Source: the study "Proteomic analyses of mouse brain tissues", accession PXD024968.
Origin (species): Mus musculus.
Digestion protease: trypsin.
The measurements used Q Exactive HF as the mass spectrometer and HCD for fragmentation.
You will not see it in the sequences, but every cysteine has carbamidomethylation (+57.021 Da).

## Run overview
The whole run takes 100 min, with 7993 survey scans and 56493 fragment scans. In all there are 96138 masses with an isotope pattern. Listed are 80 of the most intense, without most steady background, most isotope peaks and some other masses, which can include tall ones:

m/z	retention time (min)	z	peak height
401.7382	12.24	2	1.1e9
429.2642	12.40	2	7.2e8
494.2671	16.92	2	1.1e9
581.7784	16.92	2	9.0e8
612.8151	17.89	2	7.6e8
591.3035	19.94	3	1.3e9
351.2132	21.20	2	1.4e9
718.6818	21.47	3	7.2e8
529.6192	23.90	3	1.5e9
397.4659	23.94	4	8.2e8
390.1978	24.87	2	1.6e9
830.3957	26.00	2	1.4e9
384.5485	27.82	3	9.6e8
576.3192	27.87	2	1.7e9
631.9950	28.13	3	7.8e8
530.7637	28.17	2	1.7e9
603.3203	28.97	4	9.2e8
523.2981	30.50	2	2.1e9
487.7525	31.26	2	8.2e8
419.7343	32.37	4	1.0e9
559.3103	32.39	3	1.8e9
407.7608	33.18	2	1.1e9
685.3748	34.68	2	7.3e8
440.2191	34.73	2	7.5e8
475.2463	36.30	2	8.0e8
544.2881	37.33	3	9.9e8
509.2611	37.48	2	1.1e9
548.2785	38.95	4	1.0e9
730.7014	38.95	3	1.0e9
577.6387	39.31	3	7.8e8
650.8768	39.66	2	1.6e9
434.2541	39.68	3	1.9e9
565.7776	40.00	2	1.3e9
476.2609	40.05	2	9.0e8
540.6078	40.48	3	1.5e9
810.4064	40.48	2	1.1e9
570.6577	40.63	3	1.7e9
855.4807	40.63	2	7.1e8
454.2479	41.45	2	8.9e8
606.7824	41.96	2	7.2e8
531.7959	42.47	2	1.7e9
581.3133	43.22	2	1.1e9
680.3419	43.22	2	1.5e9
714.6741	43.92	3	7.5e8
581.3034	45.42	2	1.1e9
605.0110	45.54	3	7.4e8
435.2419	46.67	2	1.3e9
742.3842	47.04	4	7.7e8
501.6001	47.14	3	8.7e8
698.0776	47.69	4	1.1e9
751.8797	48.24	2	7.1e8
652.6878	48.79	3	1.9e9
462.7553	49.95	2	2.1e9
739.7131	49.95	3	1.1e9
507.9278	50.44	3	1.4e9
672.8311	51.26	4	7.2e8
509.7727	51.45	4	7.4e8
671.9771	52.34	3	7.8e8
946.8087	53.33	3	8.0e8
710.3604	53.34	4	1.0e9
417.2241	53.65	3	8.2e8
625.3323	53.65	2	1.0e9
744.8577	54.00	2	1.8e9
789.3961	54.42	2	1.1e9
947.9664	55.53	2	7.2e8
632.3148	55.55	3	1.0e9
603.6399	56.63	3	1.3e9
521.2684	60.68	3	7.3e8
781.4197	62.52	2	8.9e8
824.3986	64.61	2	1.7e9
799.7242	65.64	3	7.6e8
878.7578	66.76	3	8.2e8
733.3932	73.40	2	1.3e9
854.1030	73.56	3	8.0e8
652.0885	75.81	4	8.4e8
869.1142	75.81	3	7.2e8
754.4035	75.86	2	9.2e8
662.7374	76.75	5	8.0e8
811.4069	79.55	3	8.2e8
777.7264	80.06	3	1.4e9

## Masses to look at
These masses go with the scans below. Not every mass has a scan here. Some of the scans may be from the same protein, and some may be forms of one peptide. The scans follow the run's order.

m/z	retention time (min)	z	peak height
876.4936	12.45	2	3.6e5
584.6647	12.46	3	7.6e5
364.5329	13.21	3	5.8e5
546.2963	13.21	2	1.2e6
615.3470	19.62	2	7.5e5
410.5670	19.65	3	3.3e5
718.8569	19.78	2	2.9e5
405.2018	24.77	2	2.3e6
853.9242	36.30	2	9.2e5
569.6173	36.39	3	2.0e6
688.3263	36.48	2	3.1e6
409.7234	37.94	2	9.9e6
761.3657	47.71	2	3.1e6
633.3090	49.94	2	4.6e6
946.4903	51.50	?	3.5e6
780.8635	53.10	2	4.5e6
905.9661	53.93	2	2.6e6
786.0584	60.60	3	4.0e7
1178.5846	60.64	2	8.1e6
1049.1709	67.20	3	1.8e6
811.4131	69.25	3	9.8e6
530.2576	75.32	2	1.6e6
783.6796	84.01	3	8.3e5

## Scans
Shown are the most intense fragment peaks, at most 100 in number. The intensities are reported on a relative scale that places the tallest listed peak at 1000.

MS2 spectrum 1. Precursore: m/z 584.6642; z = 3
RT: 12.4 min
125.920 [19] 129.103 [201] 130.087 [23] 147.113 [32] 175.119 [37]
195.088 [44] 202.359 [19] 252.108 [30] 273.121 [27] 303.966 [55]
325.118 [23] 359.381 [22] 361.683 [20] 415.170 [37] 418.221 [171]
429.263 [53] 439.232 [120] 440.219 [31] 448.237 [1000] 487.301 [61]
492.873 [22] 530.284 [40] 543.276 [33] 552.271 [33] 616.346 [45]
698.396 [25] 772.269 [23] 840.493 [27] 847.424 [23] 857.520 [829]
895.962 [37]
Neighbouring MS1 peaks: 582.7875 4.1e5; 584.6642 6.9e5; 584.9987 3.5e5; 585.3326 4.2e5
Possible peptides: {"RLEDGIPNQALREIK": "40%"}
Source protein: Cyclin-dependent kinase 20 (Cdk20, Q9JHU3), if the peptide is right
Peak labels: [(129.103, "y1-H2O"), (130.087, "y1-NH3"), (147.113, "y1"), (429.263, "y7²⁺"), (439.232, "b8-H2O²⁺"), (448.237, "b8²⁺"), (840.493, "y7-NH3"), (857.520, "y7")]

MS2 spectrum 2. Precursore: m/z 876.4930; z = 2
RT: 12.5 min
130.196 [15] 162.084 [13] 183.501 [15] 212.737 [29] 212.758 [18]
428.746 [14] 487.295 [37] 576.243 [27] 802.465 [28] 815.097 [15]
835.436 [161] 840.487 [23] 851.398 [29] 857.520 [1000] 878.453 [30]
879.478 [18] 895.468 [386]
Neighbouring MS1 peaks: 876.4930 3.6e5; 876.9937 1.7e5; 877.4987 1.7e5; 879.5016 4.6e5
Possible peptides: unidentified

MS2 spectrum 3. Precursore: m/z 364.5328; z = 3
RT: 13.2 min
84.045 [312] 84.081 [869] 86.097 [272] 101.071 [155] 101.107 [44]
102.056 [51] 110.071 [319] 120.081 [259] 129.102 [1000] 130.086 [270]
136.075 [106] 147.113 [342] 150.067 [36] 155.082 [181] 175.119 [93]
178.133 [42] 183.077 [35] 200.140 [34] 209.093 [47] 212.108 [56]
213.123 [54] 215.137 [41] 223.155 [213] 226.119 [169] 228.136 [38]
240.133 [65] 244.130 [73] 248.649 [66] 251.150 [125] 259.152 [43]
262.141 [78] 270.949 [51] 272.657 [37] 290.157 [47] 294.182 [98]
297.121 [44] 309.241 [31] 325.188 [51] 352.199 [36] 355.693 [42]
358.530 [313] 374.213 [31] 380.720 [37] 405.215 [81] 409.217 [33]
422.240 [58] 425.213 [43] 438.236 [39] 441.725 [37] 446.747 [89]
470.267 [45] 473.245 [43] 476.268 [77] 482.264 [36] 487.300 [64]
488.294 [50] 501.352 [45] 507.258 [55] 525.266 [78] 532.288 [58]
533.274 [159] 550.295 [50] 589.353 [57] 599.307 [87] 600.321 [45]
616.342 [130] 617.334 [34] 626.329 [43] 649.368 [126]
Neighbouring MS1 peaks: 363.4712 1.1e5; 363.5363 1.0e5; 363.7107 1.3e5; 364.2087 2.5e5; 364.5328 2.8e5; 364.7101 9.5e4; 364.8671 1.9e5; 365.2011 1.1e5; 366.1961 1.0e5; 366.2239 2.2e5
Possible peptides: {"QADKVQQFK": "99%"}
Source protein: Phosphorylase b kinase regulatory subunit beta (Phkb, Q7TSH2)
Peak labels: [(84.045, "Q-NH3 immonium"), (84.081, "K-NH3 immonium"), (101.071, "a1"), (101.107, "K immonium"), (120.081, "F immonium"), (129.102, "y1-H2O"), (130.086, "y1-NH3"), (147.113, "y1"), (183.077, "b2-NH3"), (294.182, "y2"), (297.121, "b3-H2O"), (325.188, "y5²⁺"), (358.530, "p-H2O³⁺"), (380.720, "y6-NH3²⁺"), (405.215, "y3-NH3"), (422.240, "y3"), (425.213, "b4-H2O"), (438.236, "y7-NH3²⁺"), (446.747, "y7²⁺"), (473.245, "b8²⁺"), (482.264, "y8²⁺"), (525.266, "b5-NH3"), (532.288, "y4-H2O"), (533.274, "y4-NH3"), (550.295, "y4"), (649.368, "y5")]

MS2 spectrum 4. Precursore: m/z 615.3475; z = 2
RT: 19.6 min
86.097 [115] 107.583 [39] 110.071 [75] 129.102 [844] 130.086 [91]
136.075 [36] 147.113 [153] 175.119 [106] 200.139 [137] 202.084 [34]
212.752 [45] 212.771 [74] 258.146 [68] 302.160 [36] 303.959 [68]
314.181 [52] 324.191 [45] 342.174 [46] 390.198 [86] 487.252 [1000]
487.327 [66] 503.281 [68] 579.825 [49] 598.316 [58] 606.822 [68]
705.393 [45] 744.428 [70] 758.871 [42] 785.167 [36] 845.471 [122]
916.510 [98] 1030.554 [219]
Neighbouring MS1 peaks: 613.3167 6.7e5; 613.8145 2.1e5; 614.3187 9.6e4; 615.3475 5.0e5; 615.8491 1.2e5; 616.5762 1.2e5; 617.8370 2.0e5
Possible peptides: {"AKNATQILNEK": "99%"}
Source protein: Nebulin (Neb, A0A571BF58)
Peak labels: [(86.097, "L/I immonium"), (129.102, "y1-H2O"), (130.086, "y1-NH3"), (147.113, "y1"), (200.139, "b2"), (258.146, "y2-H2O"), (314.181, "b3"), (390.198, "y3"), (503.281, "y4"), (579.825, "y10²⁺"), (744.428, "y6"), (845.471, "y7"), (916.510, "y8"), (1030.554, "y9")]

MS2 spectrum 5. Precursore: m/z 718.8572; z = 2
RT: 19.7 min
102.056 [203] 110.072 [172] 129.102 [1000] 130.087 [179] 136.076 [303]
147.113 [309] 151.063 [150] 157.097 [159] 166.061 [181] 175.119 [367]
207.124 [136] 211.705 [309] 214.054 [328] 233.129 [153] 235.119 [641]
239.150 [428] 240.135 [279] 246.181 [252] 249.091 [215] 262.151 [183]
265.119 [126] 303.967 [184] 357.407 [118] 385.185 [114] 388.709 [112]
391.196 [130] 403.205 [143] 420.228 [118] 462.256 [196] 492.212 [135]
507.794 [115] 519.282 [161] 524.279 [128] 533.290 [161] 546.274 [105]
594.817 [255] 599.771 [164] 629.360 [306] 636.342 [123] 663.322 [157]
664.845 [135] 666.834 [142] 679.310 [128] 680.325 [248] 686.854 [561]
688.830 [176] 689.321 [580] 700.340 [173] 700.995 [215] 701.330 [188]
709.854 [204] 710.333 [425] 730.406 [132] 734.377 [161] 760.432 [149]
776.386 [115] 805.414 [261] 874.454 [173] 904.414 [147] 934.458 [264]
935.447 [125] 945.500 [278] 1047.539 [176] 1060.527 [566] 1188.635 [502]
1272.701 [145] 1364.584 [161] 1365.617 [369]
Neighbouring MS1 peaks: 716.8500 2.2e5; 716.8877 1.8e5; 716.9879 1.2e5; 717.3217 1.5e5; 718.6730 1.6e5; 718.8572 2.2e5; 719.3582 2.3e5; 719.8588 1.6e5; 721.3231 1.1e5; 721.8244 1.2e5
Possible peptides: {"TM[Oxidation]KDANNLASEVK": "99%"}
Source protein: Nebulin (Neb, A0A571BF58)
Peak labels: [(102.056, "E immonium"), (129.102, "y1-H2O"), (130.087, "y1-NH3"), (147.113, "y1"), (246.181, "y2"), (249.091, "b2"), (462.256, "y4"), (492.212, "b4"), (533.290, "y5"), (594.817, "y11²⁺"), (686.854, "p-CH4SO²⁺"), (709.854, "p-H2O²⁺"), (874.454, "y8"), (904.414, "b8"), (945.500, "y9"), (1060.527, "y10"), (1188.635, "y11")]
Probable second peptide in the scan: QKYEETQAELEASQKESR, 3+, precursor 718.68. Ions: y1 175.119, y2 262.151, y3 391.196, b3 420.228, y6 734.377, y7 805.414, y8 934.458, y9 1047.539

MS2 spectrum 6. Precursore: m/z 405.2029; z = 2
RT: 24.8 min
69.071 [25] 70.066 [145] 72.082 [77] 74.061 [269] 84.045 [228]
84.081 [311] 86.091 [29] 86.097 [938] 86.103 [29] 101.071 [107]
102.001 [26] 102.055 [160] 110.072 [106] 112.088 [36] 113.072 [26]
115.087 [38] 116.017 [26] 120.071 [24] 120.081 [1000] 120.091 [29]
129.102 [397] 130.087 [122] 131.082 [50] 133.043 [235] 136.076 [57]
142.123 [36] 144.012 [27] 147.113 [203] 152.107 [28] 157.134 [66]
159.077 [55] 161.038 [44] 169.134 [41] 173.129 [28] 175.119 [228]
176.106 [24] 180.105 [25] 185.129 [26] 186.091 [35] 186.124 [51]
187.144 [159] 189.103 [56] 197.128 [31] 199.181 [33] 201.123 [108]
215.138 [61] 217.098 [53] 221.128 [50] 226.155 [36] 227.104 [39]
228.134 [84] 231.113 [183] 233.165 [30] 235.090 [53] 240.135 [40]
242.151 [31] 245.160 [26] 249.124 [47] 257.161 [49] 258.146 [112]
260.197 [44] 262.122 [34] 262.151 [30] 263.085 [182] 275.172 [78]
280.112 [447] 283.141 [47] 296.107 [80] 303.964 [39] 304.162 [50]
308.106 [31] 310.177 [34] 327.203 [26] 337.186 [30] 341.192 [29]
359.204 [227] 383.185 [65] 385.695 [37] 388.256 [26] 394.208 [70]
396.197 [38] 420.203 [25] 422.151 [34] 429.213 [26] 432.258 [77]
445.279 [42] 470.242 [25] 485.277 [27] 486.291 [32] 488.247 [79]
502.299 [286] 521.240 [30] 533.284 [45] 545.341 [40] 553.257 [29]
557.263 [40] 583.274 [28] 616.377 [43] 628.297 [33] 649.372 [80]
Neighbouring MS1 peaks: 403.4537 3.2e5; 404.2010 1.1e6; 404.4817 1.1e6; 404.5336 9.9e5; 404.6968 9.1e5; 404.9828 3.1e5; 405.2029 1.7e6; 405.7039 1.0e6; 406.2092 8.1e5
Possible peptides: {"CFGGLQK": "99%"}
Source protein: S-formylglutathione hydrolase (Esd, Q9R0P3)
Peak labels: [(84.045, "Q-NH3 immonium"), (84.081, "K-NH3 immonium"), (86.097, "L/I immonium"), (101.071, "Q immonium"), (120.081, "F immonium"), (129.102, "y1-H2O"), (130.087, "y1-NH3"), (133.043, "a1"), (147.113, "y1"), (228.134, "internal GGL"), (257.161, "y2-H2O"), (258.146, "y2-NH3"), (275.172, "y2"), (280.112, "a2"), (308.106, "b2"), (388.256, "y3"), (396.197, "p-H2O²⁺"), (422.151, "b4"), (445.279, "y4"), (485.277, "y5-NH3"), (502.299, "y5"), (649.372, "y6")]

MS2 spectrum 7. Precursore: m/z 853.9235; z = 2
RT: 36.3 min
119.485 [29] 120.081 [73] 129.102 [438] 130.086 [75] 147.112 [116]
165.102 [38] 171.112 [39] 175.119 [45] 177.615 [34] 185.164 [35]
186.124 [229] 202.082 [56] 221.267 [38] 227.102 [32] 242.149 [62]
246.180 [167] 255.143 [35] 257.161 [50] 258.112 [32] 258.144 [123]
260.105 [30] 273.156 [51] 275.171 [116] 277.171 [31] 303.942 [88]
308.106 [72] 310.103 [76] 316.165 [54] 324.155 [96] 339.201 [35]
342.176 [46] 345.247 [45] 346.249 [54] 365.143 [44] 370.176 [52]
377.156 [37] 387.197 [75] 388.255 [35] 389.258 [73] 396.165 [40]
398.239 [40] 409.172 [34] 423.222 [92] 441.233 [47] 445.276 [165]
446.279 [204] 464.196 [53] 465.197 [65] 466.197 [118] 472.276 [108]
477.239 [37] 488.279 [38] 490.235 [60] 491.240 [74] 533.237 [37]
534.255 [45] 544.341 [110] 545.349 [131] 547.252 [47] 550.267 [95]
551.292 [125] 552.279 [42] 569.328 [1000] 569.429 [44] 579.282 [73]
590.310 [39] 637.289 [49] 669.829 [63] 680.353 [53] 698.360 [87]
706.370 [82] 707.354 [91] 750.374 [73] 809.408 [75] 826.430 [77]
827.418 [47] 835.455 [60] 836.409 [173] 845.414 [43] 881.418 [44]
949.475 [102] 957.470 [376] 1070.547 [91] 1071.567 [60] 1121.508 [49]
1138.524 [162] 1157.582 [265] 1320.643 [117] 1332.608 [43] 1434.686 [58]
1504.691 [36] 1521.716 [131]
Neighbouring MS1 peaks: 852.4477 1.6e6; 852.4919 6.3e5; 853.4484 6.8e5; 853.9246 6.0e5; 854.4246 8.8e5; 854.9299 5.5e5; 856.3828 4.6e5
Possible peptides: {"GKSNYSIMQEPPEVK": "99%"}
Source protein: Nebulin (Neb, A0A571BF58)
Peak labels: [(129.102, "y1-H2O"), (130.086, "y1-NH3"), (147.112, "y1"), (186.124, "b2"), (202.082, "internal SN"), (227.102, "internal EP"), (246.180, "y2"), (255.143, "b3-H2O"), (260.105, "internal MQ"), (273.156, "b3"), (324.155, "internal EPP"), (365.143, "internal SNY"), (370.176, "b4-NH3"), (387.197, "b4"), (423.222, "internal PPEV"), (472.276, "y4"), (533.237, "b5-NH3"), (550.267, "b5"), (569.328, "y5"), (637.289, "b6"), (680.353, "y6-H2O"), (698.360, "y6"), (750.374, "b7"), (809.408, "y7-NH3"), (826.430, "y7"), (845.414, "p-NH3²⁺"), (881.418, "b8"), (957.470, "y8"), (1070.547, "y9"), (1121.508, "b10-NH3"), (1138.524, "b10"), (1157.582, "y10"), (1320.643, "y11"), (1332.608, "b12"), (1434.686, "y12"), (1504.691, "y13-NH3"), (1521.716, "y13")]

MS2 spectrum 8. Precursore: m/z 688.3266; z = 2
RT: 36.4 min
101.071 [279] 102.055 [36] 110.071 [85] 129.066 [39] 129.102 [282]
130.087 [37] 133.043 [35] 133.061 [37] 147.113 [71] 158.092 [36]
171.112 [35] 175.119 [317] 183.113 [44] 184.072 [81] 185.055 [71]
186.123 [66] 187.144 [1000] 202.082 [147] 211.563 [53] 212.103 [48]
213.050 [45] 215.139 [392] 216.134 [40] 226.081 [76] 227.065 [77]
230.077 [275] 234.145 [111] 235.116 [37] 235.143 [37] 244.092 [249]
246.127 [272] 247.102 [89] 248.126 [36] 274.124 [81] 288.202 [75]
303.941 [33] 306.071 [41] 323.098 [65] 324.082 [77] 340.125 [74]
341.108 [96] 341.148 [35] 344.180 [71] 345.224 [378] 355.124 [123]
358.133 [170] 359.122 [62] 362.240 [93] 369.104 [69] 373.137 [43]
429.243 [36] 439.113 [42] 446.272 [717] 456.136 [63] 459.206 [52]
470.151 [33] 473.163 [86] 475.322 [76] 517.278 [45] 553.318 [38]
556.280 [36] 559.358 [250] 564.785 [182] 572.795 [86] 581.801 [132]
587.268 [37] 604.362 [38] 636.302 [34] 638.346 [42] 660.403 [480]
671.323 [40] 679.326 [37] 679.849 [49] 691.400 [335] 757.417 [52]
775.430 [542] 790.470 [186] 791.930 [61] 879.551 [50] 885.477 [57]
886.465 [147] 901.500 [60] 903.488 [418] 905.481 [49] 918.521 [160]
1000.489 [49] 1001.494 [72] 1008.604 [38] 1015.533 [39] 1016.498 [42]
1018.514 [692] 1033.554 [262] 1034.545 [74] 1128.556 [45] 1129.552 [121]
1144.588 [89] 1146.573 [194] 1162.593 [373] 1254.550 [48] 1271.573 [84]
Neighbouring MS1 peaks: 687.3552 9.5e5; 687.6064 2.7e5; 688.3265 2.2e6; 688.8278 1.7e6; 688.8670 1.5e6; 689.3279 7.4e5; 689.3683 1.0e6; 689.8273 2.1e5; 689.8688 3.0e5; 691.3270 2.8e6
Possible peptides: {"NDQDQDTITGLR": "99%"}
Source protein: Nebulin (Neb, A0A571BF58)
Peak labels: [(101.071, "Q immonium"), (158.092, "y1-NH3"), (171.112, "internal GL"), (175.119, "y1"), (202.082, "a2"), (213.050, "b2-NH3"), (230.077, "b2"), (244.092, "internal DQ"), (288.202, "y2"), (340.125, "b3-H2O"), (341.108, "b3-NH3"), (345.224, "y3"), (358.133, "b3"), (359.122, "internal DQD"), (429.243, "y4-NH3"), (446.272, "y4"), (456.136, "b4-NH3"), (473.163, "b4"), (559.358, "y5"), (564.785, "y10-H2O²⁺"), (660.403, "y6"), (679.326, "p-H2O²⁺"), (757.417, "y7-H2O"), (775.430, "y7"), (885.477, "y8-H2O"), (886.465, "y8-NH3"), (903.488, "y8"), (1001.494, "y9-NH3"), (1018.514, "y9"), (1128.556, "y10-H2O"), (1129.552, "y10-NH3"), (1146.573, "y10")]
Probable second peptide in the scan: TLEDQVSELKSK, 2+, precursor 688.87. Ions: y1 147.113, b2 215.139, y2 234.145, b3 344.180, y3 362.240, b4 459.206, y4 475.322, b5 587.268, y5 604.362, y6 691.400, y7 790.470, y8 918.521, y9 1033.554, y10 1162.593

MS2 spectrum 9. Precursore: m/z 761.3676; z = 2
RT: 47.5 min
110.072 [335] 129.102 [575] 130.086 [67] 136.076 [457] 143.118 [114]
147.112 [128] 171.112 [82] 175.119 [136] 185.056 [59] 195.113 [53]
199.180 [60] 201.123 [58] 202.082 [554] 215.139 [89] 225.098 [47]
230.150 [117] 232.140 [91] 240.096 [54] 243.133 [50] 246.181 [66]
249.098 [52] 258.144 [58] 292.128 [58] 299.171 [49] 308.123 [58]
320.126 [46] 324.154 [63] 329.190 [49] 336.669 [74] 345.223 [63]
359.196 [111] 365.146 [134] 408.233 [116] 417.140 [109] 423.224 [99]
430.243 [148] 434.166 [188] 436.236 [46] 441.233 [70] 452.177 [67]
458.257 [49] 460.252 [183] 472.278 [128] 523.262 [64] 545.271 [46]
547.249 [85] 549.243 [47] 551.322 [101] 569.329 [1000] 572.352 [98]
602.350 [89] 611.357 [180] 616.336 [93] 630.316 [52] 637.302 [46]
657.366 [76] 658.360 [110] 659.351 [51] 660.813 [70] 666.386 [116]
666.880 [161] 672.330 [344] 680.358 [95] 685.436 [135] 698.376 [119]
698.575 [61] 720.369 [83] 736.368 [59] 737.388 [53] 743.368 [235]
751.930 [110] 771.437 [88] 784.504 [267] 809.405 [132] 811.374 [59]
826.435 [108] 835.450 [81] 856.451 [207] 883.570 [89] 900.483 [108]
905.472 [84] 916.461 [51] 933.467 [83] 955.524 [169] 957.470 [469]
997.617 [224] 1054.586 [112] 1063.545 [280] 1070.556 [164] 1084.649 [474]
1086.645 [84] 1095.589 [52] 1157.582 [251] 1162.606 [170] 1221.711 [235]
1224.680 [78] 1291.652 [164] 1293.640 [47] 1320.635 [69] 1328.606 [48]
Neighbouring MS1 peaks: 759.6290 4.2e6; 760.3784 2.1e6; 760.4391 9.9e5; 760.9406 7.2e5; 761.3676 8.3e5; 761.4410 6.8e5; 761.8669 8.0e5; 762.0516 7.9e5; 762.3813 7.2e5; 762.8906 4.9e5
Against scan 7, the neutral mass is about 185.11 Da lighter. Recurring here: scan 7's y4, y5, y6, y7, y8, y9, y10 and y11. Moved by the same mass: that scan's b4 to 202.082 (b2 here), b5 to 365.146 (b3 here), b6 to 452.177 (b4 here).
Possible peptides: {"SNYSIMQEPPEVK": "99%"}
Source protein: Nebulin (Neb, A0A571BF58)
Peak labels: [(129.102, "y1-H2O"), (130.086, "y1-NH3"), (136.076, "Y immonium"), (147.112, "y1"), (185.056, "b2-NH3"), (202.082, "b2"), (246.181, "y2"), (324.154, "internal EPP"), (365.146, "b3"), (423.224, "internal PPEV"), (434.166, "b4-H2O"), (452.177, "b4"), (472.278, "y4"), (547.249, "b5-H2O"), (551.322, "y5-H2O"), (569.329, "y5"), (680.358, "y6-H2O"), (698.376, "y6"), (809.405, "y7-NH3"), (826.435, "y7"), (957.470, "y8"), (1070.556, "y9"), (1157.582, "y10"), (1320.635, "y11")]

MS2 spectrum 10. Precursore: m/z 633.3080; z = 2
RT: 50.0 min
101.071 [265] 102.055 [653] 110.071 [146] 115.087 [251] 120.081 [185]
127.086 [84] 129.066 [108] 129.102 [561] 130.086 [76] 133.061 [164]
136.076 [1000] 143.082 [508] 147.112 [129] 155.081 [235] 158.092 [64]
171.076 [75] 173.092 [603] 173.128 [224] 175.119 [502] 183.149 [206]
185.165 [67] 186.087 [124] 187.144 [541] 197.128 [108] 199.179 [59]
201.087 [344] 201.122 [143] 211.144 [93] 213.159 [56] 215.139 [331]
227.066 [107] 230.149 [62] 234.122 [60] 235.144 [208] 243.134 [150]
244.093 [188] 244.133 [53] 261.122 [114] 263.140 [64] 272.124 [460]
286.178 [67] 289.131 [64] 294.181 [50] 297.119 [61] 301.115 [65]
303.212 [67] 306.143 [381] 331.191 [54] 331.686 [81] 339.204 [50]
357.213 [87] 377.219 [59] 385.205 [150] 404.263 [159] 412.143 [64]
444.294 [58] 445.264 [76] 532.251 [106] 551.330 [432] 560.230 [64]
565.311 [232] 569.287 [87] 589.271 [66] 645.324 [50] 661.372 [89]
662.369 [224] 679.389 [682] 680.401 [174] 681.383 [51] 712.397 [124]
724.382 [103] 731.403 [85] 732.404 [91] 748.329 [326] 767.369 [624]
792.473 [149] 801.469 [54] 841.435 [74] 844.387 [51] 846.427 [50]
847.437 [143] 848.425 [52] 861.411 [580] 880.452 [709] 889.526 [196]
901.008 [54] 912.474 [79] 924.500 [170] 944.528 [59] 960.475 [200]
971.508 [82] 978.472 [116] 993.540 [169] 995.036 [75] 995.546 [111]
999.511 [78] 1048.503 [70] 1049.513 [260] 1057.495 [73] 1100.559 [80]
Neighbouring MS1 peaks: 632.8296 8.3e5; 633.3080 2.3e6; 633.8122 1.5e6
Possible peptides: {"AAYVLDTPEMR": "90%"}
Source protein: Nebulin (Neb, A0A571BF58)
Peak labels: [(102.055, "E immonium"), (115.087, "a2"), (136.076, "Y immonium"), (143.082, "b2"), (158.092, "y1-NH3"), (175.119, "y1"), (289.131, "y2-NH3"), (306.143, "b3"), (532.251, "y4"), (748.329, "y6"), (844.387, "y7-NH3"), (861.411, "y7"), (960.475, "b9")]
Probable second peptide in the scan: AAEILSDNIYR, 2+, precursor 632.83. Ions: b3 272.124, b4 385.205, y4 565.311, y6 767.369, y7 880.452, y8 993.540

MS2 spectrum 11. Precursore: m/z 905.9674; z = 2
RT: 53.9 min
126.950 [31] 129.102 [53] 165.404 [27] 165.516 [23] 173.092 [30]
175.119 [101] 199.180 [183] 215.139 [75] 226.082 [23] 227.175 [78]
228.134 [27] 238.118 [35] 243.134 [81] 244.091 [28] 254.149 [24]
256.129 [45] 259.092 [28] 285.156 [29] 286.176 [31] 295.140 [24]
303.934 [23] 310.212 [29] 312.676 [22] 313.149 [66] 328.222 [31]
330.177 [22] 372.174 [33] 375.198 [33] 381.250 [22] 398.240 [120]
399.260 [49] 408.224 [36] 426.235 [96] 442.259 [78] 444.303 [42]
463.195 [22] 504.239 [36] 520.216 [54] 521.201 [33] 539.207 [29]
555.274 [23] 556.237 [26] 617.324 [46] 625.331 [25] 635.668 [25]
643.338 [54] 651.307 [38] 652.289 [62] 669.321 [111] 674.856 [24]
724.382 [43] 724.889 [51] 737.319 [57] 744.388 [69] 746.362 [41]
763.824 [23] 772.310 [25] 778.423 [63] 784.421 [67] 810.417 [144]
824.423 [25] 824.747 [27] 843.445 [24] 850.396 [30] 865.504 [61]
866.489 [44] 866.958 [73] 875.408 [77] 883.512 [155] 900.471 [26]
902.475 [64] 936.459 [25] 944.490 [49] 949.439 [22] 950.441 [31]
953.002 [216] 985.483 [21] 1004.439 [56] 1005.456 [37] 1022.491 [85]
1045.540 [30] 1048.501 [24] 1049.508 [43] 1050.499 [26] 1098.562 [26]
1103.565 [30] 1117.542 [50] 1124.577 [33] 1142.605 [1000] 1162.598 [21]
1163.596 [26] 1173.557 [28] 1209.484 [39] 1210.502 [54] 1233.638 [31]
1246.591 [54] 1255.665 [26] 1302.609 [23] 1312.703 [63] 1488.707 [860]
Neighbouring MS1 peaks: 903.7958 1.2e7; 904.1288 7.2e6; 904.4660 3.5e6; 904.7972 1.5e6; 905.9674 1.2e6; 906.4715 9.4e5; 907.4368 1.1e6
Possible peptides: {"ENPGTGIPTTVTPEIER": "99%"}
Source protein: Nebulin (Neb, A0A571BF58)
Peak labels: [(175.119, "y1"), (226.082, "b2-H2O"), (238.118, "internal PGT-H2O"), (244.091, "b2"), (256.129, "internal PGT"), (313.149, "a3"), (372.174, "internal EIE"), (426.235, "internal PGTGI"), (539.207, "b6-NH3"), (556.237, "b6"), (625.331, "y5-H2O"), (643.338, "y5"), (651.307, "b7-H2O"), (652.289, "b7-NH3"), (669.321, "b7"), (744.388, "y6"), (784.421, "y15²⁺"), (843.445, "y7"), (850.396, "b9-NH3"), (944.490, "y8"), (950.441, "b10-H2O"), (1045.540, "y9"), (1049.508, "b11-H2O"), (1050.499, "b11-NH3"), (1124.577, "y10-H2O"), (1142.605, "y10"), (1255.665, "y11"), (1312.703, "y12")]

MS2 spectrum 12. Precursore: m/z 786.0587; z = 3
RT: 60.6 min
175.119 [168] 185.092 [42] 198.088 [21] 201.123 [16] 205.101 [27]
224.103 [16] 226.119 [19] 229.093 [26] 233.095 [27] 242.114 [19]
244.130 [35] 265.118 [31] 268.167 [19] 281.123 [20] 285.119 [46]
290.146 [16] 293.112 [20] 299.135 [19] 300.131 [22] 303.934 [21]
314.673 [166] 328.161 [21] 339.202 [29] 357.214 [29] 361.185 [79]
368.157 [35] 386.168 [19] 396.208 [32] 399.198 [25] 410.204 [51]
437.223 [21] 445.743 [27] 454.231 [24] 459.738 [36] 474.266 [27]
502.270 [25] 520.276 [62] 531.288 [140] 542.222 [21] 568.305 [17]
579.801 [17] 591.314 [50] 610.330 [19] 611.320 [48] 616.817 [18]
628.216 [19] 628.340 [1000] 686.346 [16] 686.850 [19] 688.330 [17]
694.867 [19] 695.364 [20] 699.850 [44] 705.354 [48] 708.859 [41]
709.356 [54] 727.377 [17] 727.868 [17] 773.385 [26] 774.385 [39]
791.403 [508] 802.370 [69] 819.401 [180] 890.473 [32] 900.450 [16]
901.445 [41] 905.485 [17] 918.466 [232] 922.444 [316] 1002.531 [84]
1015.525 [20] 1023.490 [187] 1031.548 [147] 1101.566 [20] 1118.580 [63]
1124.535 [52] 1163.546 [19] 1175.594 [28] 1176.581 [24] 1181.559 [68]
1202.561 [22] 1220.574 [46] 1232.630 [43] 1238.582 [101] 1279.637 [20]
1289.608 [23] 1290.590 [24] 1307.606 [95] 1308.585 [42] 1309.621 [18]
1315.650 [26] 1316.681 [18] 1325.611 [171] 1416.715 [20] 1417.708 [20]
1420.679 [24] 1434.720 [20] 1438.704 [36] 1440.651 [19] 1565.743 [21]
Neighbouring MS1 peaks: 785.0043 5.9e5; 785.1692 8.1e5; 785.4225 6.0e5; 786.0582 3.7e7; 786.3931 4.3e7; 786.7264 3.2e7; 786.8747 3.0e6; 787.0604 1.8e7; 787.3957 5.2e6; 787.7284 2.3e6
Possible peptides: {"KDLYANNVLSGGTTMYPGIADR": "99%"}
Source protein: Actin, alpha cardiac muscle 1 (Actc1, P68033) (or a close relative)
Peak labels: [(175.119, "y1"), (201.123, "internal LS"), (205.101, "internal TM-CO"), (226.119, "b2-H2O"), (229.093, "internal NN"), (233.095, "internal TM"), (244.130, "b2"), (268.167, "internal PGI"), (290.146, "y2"), (300.131, "internal ANN"), (314.673, "y6²⁺"), (328.161, "internal NNV"), (339.202, "b3-H2O"), (357.214, "b3"), (361.185, "y3"), (396.208, "y7²⁺"), (399.198, "internal ANNV"), (410.204, "b7²⁺"), (454.231, "internal PGIAD"), (459.738, "b8²⁺"), (474.266, "y4"), (502.270, "b4-H2O"), (520.276, "b4"), (531.288, "y5"), (591.314, "b5"), (610.330, "y6-H2O"), (611.320, "y6-NH3"), (616.817, "b12²⁺"), (628.340, "y6"), (688.330, "b6-NH3"), (705.354, "b6"), (708.859, "b14-H2O²⁺"), (709.356, "b14-NH3²⁺"), (773.385, "y7-H2O"), (774.385, "y7-NH3"), (791.403, "y7"), (802.370, "b7-NH3"), (819.401, "b7"), (890.473, "a8"), (900.450, "b8-H2O"), (901.445, "b8-NH3"), (918.466, "b8"), (922.444, "y8"), (1023.490, "y9"), (1031.548, "b9"), (1101.566, "b10-NH3"), (1118.580, "b10"), (1124.535, "y10"), (1163.546, "y11-H2O"), (1175.594, "b11"), (1181.559, "y11"), (1220.574, "y12-H2O"), (1232.630, "b12"), (1238.582, "y12"), (1307.606, "y13-H2O"), (1308.585, "y13-NH3"), (1315.650, "b13-H2O"), (1325.611, "y13"), (1416.715, "b14-H2O"), (1417.708, "b14-NH3"), (1420.679, "y14-H2O"), (1434.720, "b14"), (1438.704, "y14"), (1565.743, "b15")]

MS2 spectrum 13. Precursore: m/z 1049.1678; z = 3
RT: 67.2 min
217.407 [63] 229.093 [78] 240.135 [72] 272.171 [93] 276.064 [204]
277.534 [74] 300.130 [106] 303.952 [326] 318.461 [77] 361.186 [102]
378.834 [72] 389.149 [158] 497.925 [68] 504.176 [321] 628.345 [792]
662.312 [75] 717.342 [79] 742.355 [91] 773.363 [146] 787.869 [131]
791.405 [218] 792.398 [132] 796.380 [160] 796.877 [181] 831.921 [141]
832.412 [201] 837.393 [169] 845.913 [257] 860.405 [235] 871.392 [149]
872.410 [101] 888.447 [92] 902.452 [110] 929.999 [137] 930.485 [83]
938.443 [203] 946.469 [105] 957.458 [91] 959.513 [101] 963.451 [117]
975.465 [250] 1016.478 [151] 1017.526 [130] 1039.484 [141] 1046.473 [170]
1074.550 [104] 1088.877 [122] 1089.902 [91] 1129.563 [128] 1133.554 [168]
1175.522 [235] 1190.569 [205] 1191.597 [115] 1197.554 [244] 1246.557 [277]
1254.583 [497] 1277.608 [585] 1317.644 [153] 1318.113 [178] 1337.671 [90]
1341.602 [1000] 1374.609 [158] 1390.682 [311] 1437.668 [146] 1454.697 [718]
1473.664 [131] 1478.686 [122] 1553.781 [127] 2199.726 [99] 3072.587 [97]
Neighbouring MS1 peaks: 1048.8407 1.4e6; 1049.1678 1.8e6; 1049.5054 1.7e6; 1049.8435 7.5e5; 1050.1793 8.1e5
Possible peptides: {"CDIDIRKDLYANNVLSGGTTM[Oxidation]YPGIADR via the M+1 peak": "55%", "CDIDIRKDLYAN[Deamidated]NVLSGGTTM[Oxidation]YPGIADR": "30%"}
Source protein: Actin, alpha cardiac muscle 1 (Actc1, P68033) (or a close relative)
Peak labels (first sequence): [(229.093, "internal NN"), (276.064, "b2"), (300.130, "internal ANN"), (361.186, "y3"), (389.149, "b3"), (504.176, "b4"), (628.345, "y6"), (662.312, "y13-H2O²⁺"), (773.363, "b6"), (787.869, "b13-NH3²⁺"), (791.405, "y7"), (796.380, "b13²⁺"), (796.877, "b13²⁺+i"), (837.393, "b14-NH3²⁺"), (845.913, "b14²⁺"), (902.452, "b15²⁺"), (938.443, "y8"), (1016.478, "b8"), (1039.484, "y9"), (1129.563, "b9"), (1133.554, "y11-CH4SO"), (1197.554, "y11"), (1254.583, "y12"), (1277.608, "y13-CH4SO"), (1341.602, "y13"), (1437.668, "y14-NH3"), (1454.697, "y14"), (1553.781, "y15")]

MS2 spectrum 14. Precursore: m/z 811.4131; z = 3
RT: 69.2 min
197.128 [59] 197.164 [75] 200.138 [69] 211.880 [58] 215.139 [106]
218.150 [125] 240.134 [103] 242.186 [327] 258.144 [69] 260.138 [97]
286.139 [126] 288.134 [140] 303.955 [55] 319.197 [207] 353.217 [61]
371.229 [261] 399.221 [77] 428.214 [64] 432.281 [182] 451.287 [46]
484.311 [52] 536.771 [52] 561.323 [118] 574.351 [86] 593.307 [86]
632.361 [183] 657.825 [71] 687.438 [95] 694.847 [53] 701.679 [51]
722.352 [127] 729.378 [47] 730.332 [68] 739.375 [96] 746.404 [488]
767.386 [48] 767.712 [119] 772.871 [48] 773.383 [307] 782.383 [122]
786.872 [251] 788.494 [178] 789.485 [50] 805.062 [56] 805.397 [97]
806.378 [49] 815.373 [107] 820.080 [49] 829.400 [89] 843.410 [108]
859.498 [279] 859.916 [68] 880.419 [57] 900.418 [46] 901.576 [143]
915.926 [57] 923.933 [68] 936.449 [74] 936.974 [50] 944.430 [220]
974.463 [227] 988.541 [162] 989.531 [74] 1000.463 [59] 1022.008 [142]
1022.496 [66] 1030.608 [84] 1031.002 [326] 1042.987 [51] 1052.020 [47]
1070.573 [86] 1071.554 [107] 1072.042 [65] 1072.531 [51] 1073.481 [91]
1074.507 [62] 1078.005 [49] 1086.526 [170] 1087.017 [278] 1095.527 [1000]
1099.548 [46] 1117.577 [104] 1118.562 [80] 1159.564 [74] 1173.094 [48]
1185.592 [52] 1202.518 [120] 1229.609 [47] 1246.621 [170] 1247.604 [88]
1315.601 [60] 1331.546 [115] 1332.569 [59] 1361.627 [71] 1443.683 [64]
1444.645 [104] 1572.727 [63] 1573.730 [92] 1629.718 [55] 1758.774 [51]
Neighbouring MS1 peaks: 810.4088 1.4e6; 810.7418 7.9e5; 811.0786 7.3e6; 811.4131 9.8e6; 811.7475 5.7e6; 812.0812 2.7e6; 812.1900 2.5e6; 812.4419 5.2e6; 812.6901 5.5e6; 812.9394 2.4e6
Possible peptides: none found
Part of the spectrum fits: IKELTERAEDEEEINAELTAK, 3+, precursor 811.08. Ions: y2 218.150, b2 242.186, y3 319.197, b3 371.229, y4 432.281, b4 484.311, y5 561.323, y6 632.361, y7 746.404, y10 1117.577, y11 1246.621

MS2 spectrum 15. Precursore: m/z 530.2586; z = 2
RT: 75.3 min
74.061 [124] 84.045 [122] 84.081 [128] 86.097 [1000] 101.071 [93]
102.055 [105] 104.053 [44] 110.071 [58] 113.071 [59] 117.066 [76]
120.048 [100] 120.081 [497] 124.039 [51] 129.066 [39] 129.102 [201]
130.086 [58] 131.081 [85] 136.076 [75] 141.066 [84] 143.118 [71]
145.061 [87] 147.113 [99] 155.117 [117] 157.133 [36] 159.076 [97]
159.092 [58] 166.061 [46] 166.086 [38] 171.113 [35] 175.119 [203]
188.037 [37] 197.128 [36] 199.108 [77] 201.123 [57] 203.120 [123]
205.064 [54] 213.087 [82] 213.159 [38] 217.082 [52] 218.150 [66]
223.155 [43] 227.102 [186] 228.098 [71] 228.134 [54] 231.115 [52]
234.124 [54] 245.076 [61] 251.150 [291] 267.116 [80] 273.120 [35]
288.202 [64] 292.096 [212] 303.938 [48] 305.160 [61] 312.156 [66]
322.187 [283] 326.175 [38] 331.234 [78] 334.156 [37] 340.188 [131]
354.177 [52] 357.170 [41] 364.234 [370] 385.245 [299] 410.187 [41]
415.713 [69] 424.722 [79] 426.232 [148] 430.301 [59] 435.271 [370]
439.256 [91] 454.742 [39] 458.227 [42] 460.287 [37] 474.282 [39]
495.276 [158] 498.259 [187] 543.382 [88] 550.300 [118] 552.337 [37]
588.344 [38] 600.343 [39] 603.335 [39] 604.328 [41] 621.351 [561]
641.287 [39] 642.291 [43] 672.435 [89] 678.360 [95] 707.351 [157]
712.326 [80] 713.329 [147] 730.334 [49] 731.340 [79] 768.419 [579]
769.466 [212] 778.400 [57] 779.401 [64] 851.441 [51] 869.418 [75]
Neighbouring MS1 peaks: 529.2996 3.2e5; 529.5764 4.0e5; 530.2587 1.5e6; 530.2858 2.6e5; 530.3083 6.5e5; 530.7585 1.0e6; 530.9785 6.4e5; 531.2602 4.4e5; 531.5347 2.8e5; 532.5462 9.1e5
Possible peptides: {"SGM[Oxidation]FWLRF": "99%"}
Source protein: Cytochrome b-c1 complex subunit 1, mitochondrial (Uqcrc1, Q9CZ13)
Peak labels: [(86.097, "L/I immonium"), (104.053, "M immonium"), (117.066, "a2"), (120.081, "F immonium"), (145.061, "b2"), (159.092, "W immonium"), (166.086, "y1"), (228.098, "b3-CH4SO"), (292.096, "b3"), (305.160, "y2-NH3"), (322.187, "y2"), (426.232, "y6-CH4SO²⁺"), (435.271, "y3"), (458.227, "y6²⁺"), (498.259, "p-CH4SO²⁺"), (603.335, "y4-H2O"), (604.328, "y4-NH3"), (621.351, "y4"), (768.419, "y5")]
Probable second peptide in the scan: IHIMPDIPEIVLAK, 3+, precursor 530.31. Ions: y1 147.113, y2 218.150, b2 251.150, y3 331.234, b3 364.234, y4 430.301, b4 495.276, b6 707.351

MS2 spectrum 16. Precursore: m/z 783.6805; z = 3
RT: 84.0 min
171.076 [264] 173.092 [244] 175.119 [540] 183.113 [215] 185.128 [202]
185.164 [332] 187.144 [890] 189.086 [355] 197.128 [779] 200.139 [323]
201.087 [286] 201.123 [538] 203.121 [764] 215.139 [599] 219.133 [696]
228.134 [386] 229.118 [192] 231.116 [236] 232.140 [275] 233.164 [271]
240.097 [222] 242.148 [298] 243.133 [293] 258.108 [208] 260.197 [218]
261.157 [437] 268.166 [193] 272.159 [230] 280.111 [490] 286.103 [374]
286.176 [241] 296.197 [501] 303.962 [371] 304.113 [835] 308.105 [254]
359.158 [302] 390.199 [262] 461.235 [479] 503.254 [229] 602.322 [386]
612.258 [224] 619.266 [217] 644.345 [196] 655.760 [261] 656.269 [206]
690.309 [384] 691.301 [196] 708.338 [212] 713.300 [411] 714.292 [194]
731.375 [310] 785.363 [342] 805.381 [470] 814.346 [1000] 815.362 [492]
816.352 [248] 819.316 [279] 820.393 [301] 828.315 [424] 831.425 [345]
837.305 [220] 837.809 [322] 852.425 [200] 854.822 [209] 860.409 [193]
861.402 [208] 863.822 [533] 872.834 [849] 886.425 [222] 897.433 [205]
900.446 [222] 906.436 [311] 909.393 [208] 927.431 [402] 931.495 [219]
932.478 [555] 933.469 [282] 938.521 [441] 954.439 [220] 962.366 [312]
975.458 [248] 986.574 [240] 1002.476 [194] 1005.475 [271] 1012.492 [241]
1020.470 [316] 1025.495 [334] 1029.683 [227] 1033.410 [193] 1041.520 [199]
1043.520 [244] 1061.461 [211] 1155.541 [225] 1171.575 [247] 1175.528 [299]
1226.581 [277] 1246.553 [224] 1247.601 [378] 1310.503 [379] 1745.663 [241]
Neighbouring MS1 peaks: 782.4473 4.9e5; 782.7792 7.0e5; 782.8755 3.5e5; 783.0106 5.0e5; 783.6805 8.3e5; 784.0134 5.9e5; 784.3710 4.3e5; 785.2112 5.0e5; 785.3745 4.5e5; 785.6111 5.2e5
Possible peptides: {"TSDMGGYATCHDFTEAVITALS via the M+2 peak": "60%"}
Source protein: Isocitrate dehydrogenase [NAD] subunit, mitochondrial (Idh3b, A0A668KL51), if the peptide is right
Peak labels: [(171.076, "b2-H2O"), (189.086, "b2"), (201.123, "y2-H2O"), (219.133, "y2"), (272.159, "y3-H2O"), (286.103, "b3-H2O"), (304.113, "b3"), (837.305, "b15²⁺"), (837.809, "b15²⁺+i"), (863.822, "b16-H2O²⁺"), (872.834, "b16²⁺")]

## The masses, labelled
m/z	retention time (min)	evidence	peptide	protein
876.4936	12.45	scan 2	no label	-
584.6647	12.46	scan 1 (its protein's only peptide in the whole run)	RLEDGIPNQALREIK (only a guess)	Cdk20, if the peptide is right (rests on one peptide)
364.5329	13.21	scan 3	QADKVQQFK	Phkb
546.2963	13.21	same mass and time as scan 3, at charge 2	QADKVQQFK	Phkb
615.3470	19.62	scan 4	AKNATQILNEK	Neb
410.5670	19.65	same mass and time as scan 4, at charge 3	AKNATQILNEK	Neb
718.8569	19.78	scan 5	TM[Oxidation]KDANNLASEVK	Neb
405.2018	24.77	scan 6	CFGGLQK	Esd
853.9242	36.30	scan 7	GKSNYSIMQEPPEVK	Neb
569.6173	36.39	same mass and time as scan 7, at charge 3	GKSNYSIMQEPPEVK	Neb
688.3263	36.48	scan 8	NDQDQDTITGLR	Neb
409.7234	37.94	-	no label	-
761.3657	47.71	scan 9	SNYSIMQEPPEVK	Neb
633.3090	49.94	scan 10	AAYVLDTPEMR	Neb
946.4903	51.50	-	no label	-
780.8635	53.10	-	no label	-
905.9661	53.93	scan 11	ENPGTGIPTTVTPEIER	Neb
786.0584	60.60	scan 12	KDLYANNVLSGGTTMYPGIADR	Actc1 (or a close relative)
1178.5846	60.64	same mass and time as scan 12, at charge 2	KDLYANNVLSGGTTMYPGIADR	Actc1 (or a close relative)
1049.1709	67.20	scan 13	CDIDIRKDLYANNVLSGGTTM[Oxidation]YPGIADR via the M+1 peak (uncertain)	Actc1 (or a close relative)
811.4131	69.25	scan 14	no label	-
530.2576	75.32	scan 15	SGM[Oxidation]FWLRF	Uqcrc1
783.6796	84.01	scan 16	TSDMGGYATCHDFTEAVITALS via the M+2 peak (uncertain)	Idh3b, if the peptide is right

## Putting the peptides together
- Scans 4, 5, 7, 8, 9, 10 and 11: 7 peptides of Nebulin (Neb, A0A571BF58). These scans cover residues 6457-6471, 6578-6590, 6758-6768, 6977-6993, 7266-7276 and 7340-7351 of its 7523 residues.
- Scans 12 and 13: 2 peptides of Actin, alpha cardiac muscle 1 (Actc1, P68033). These scans cover residues 287-314 of its 377 residues. Each could also come from a close relative.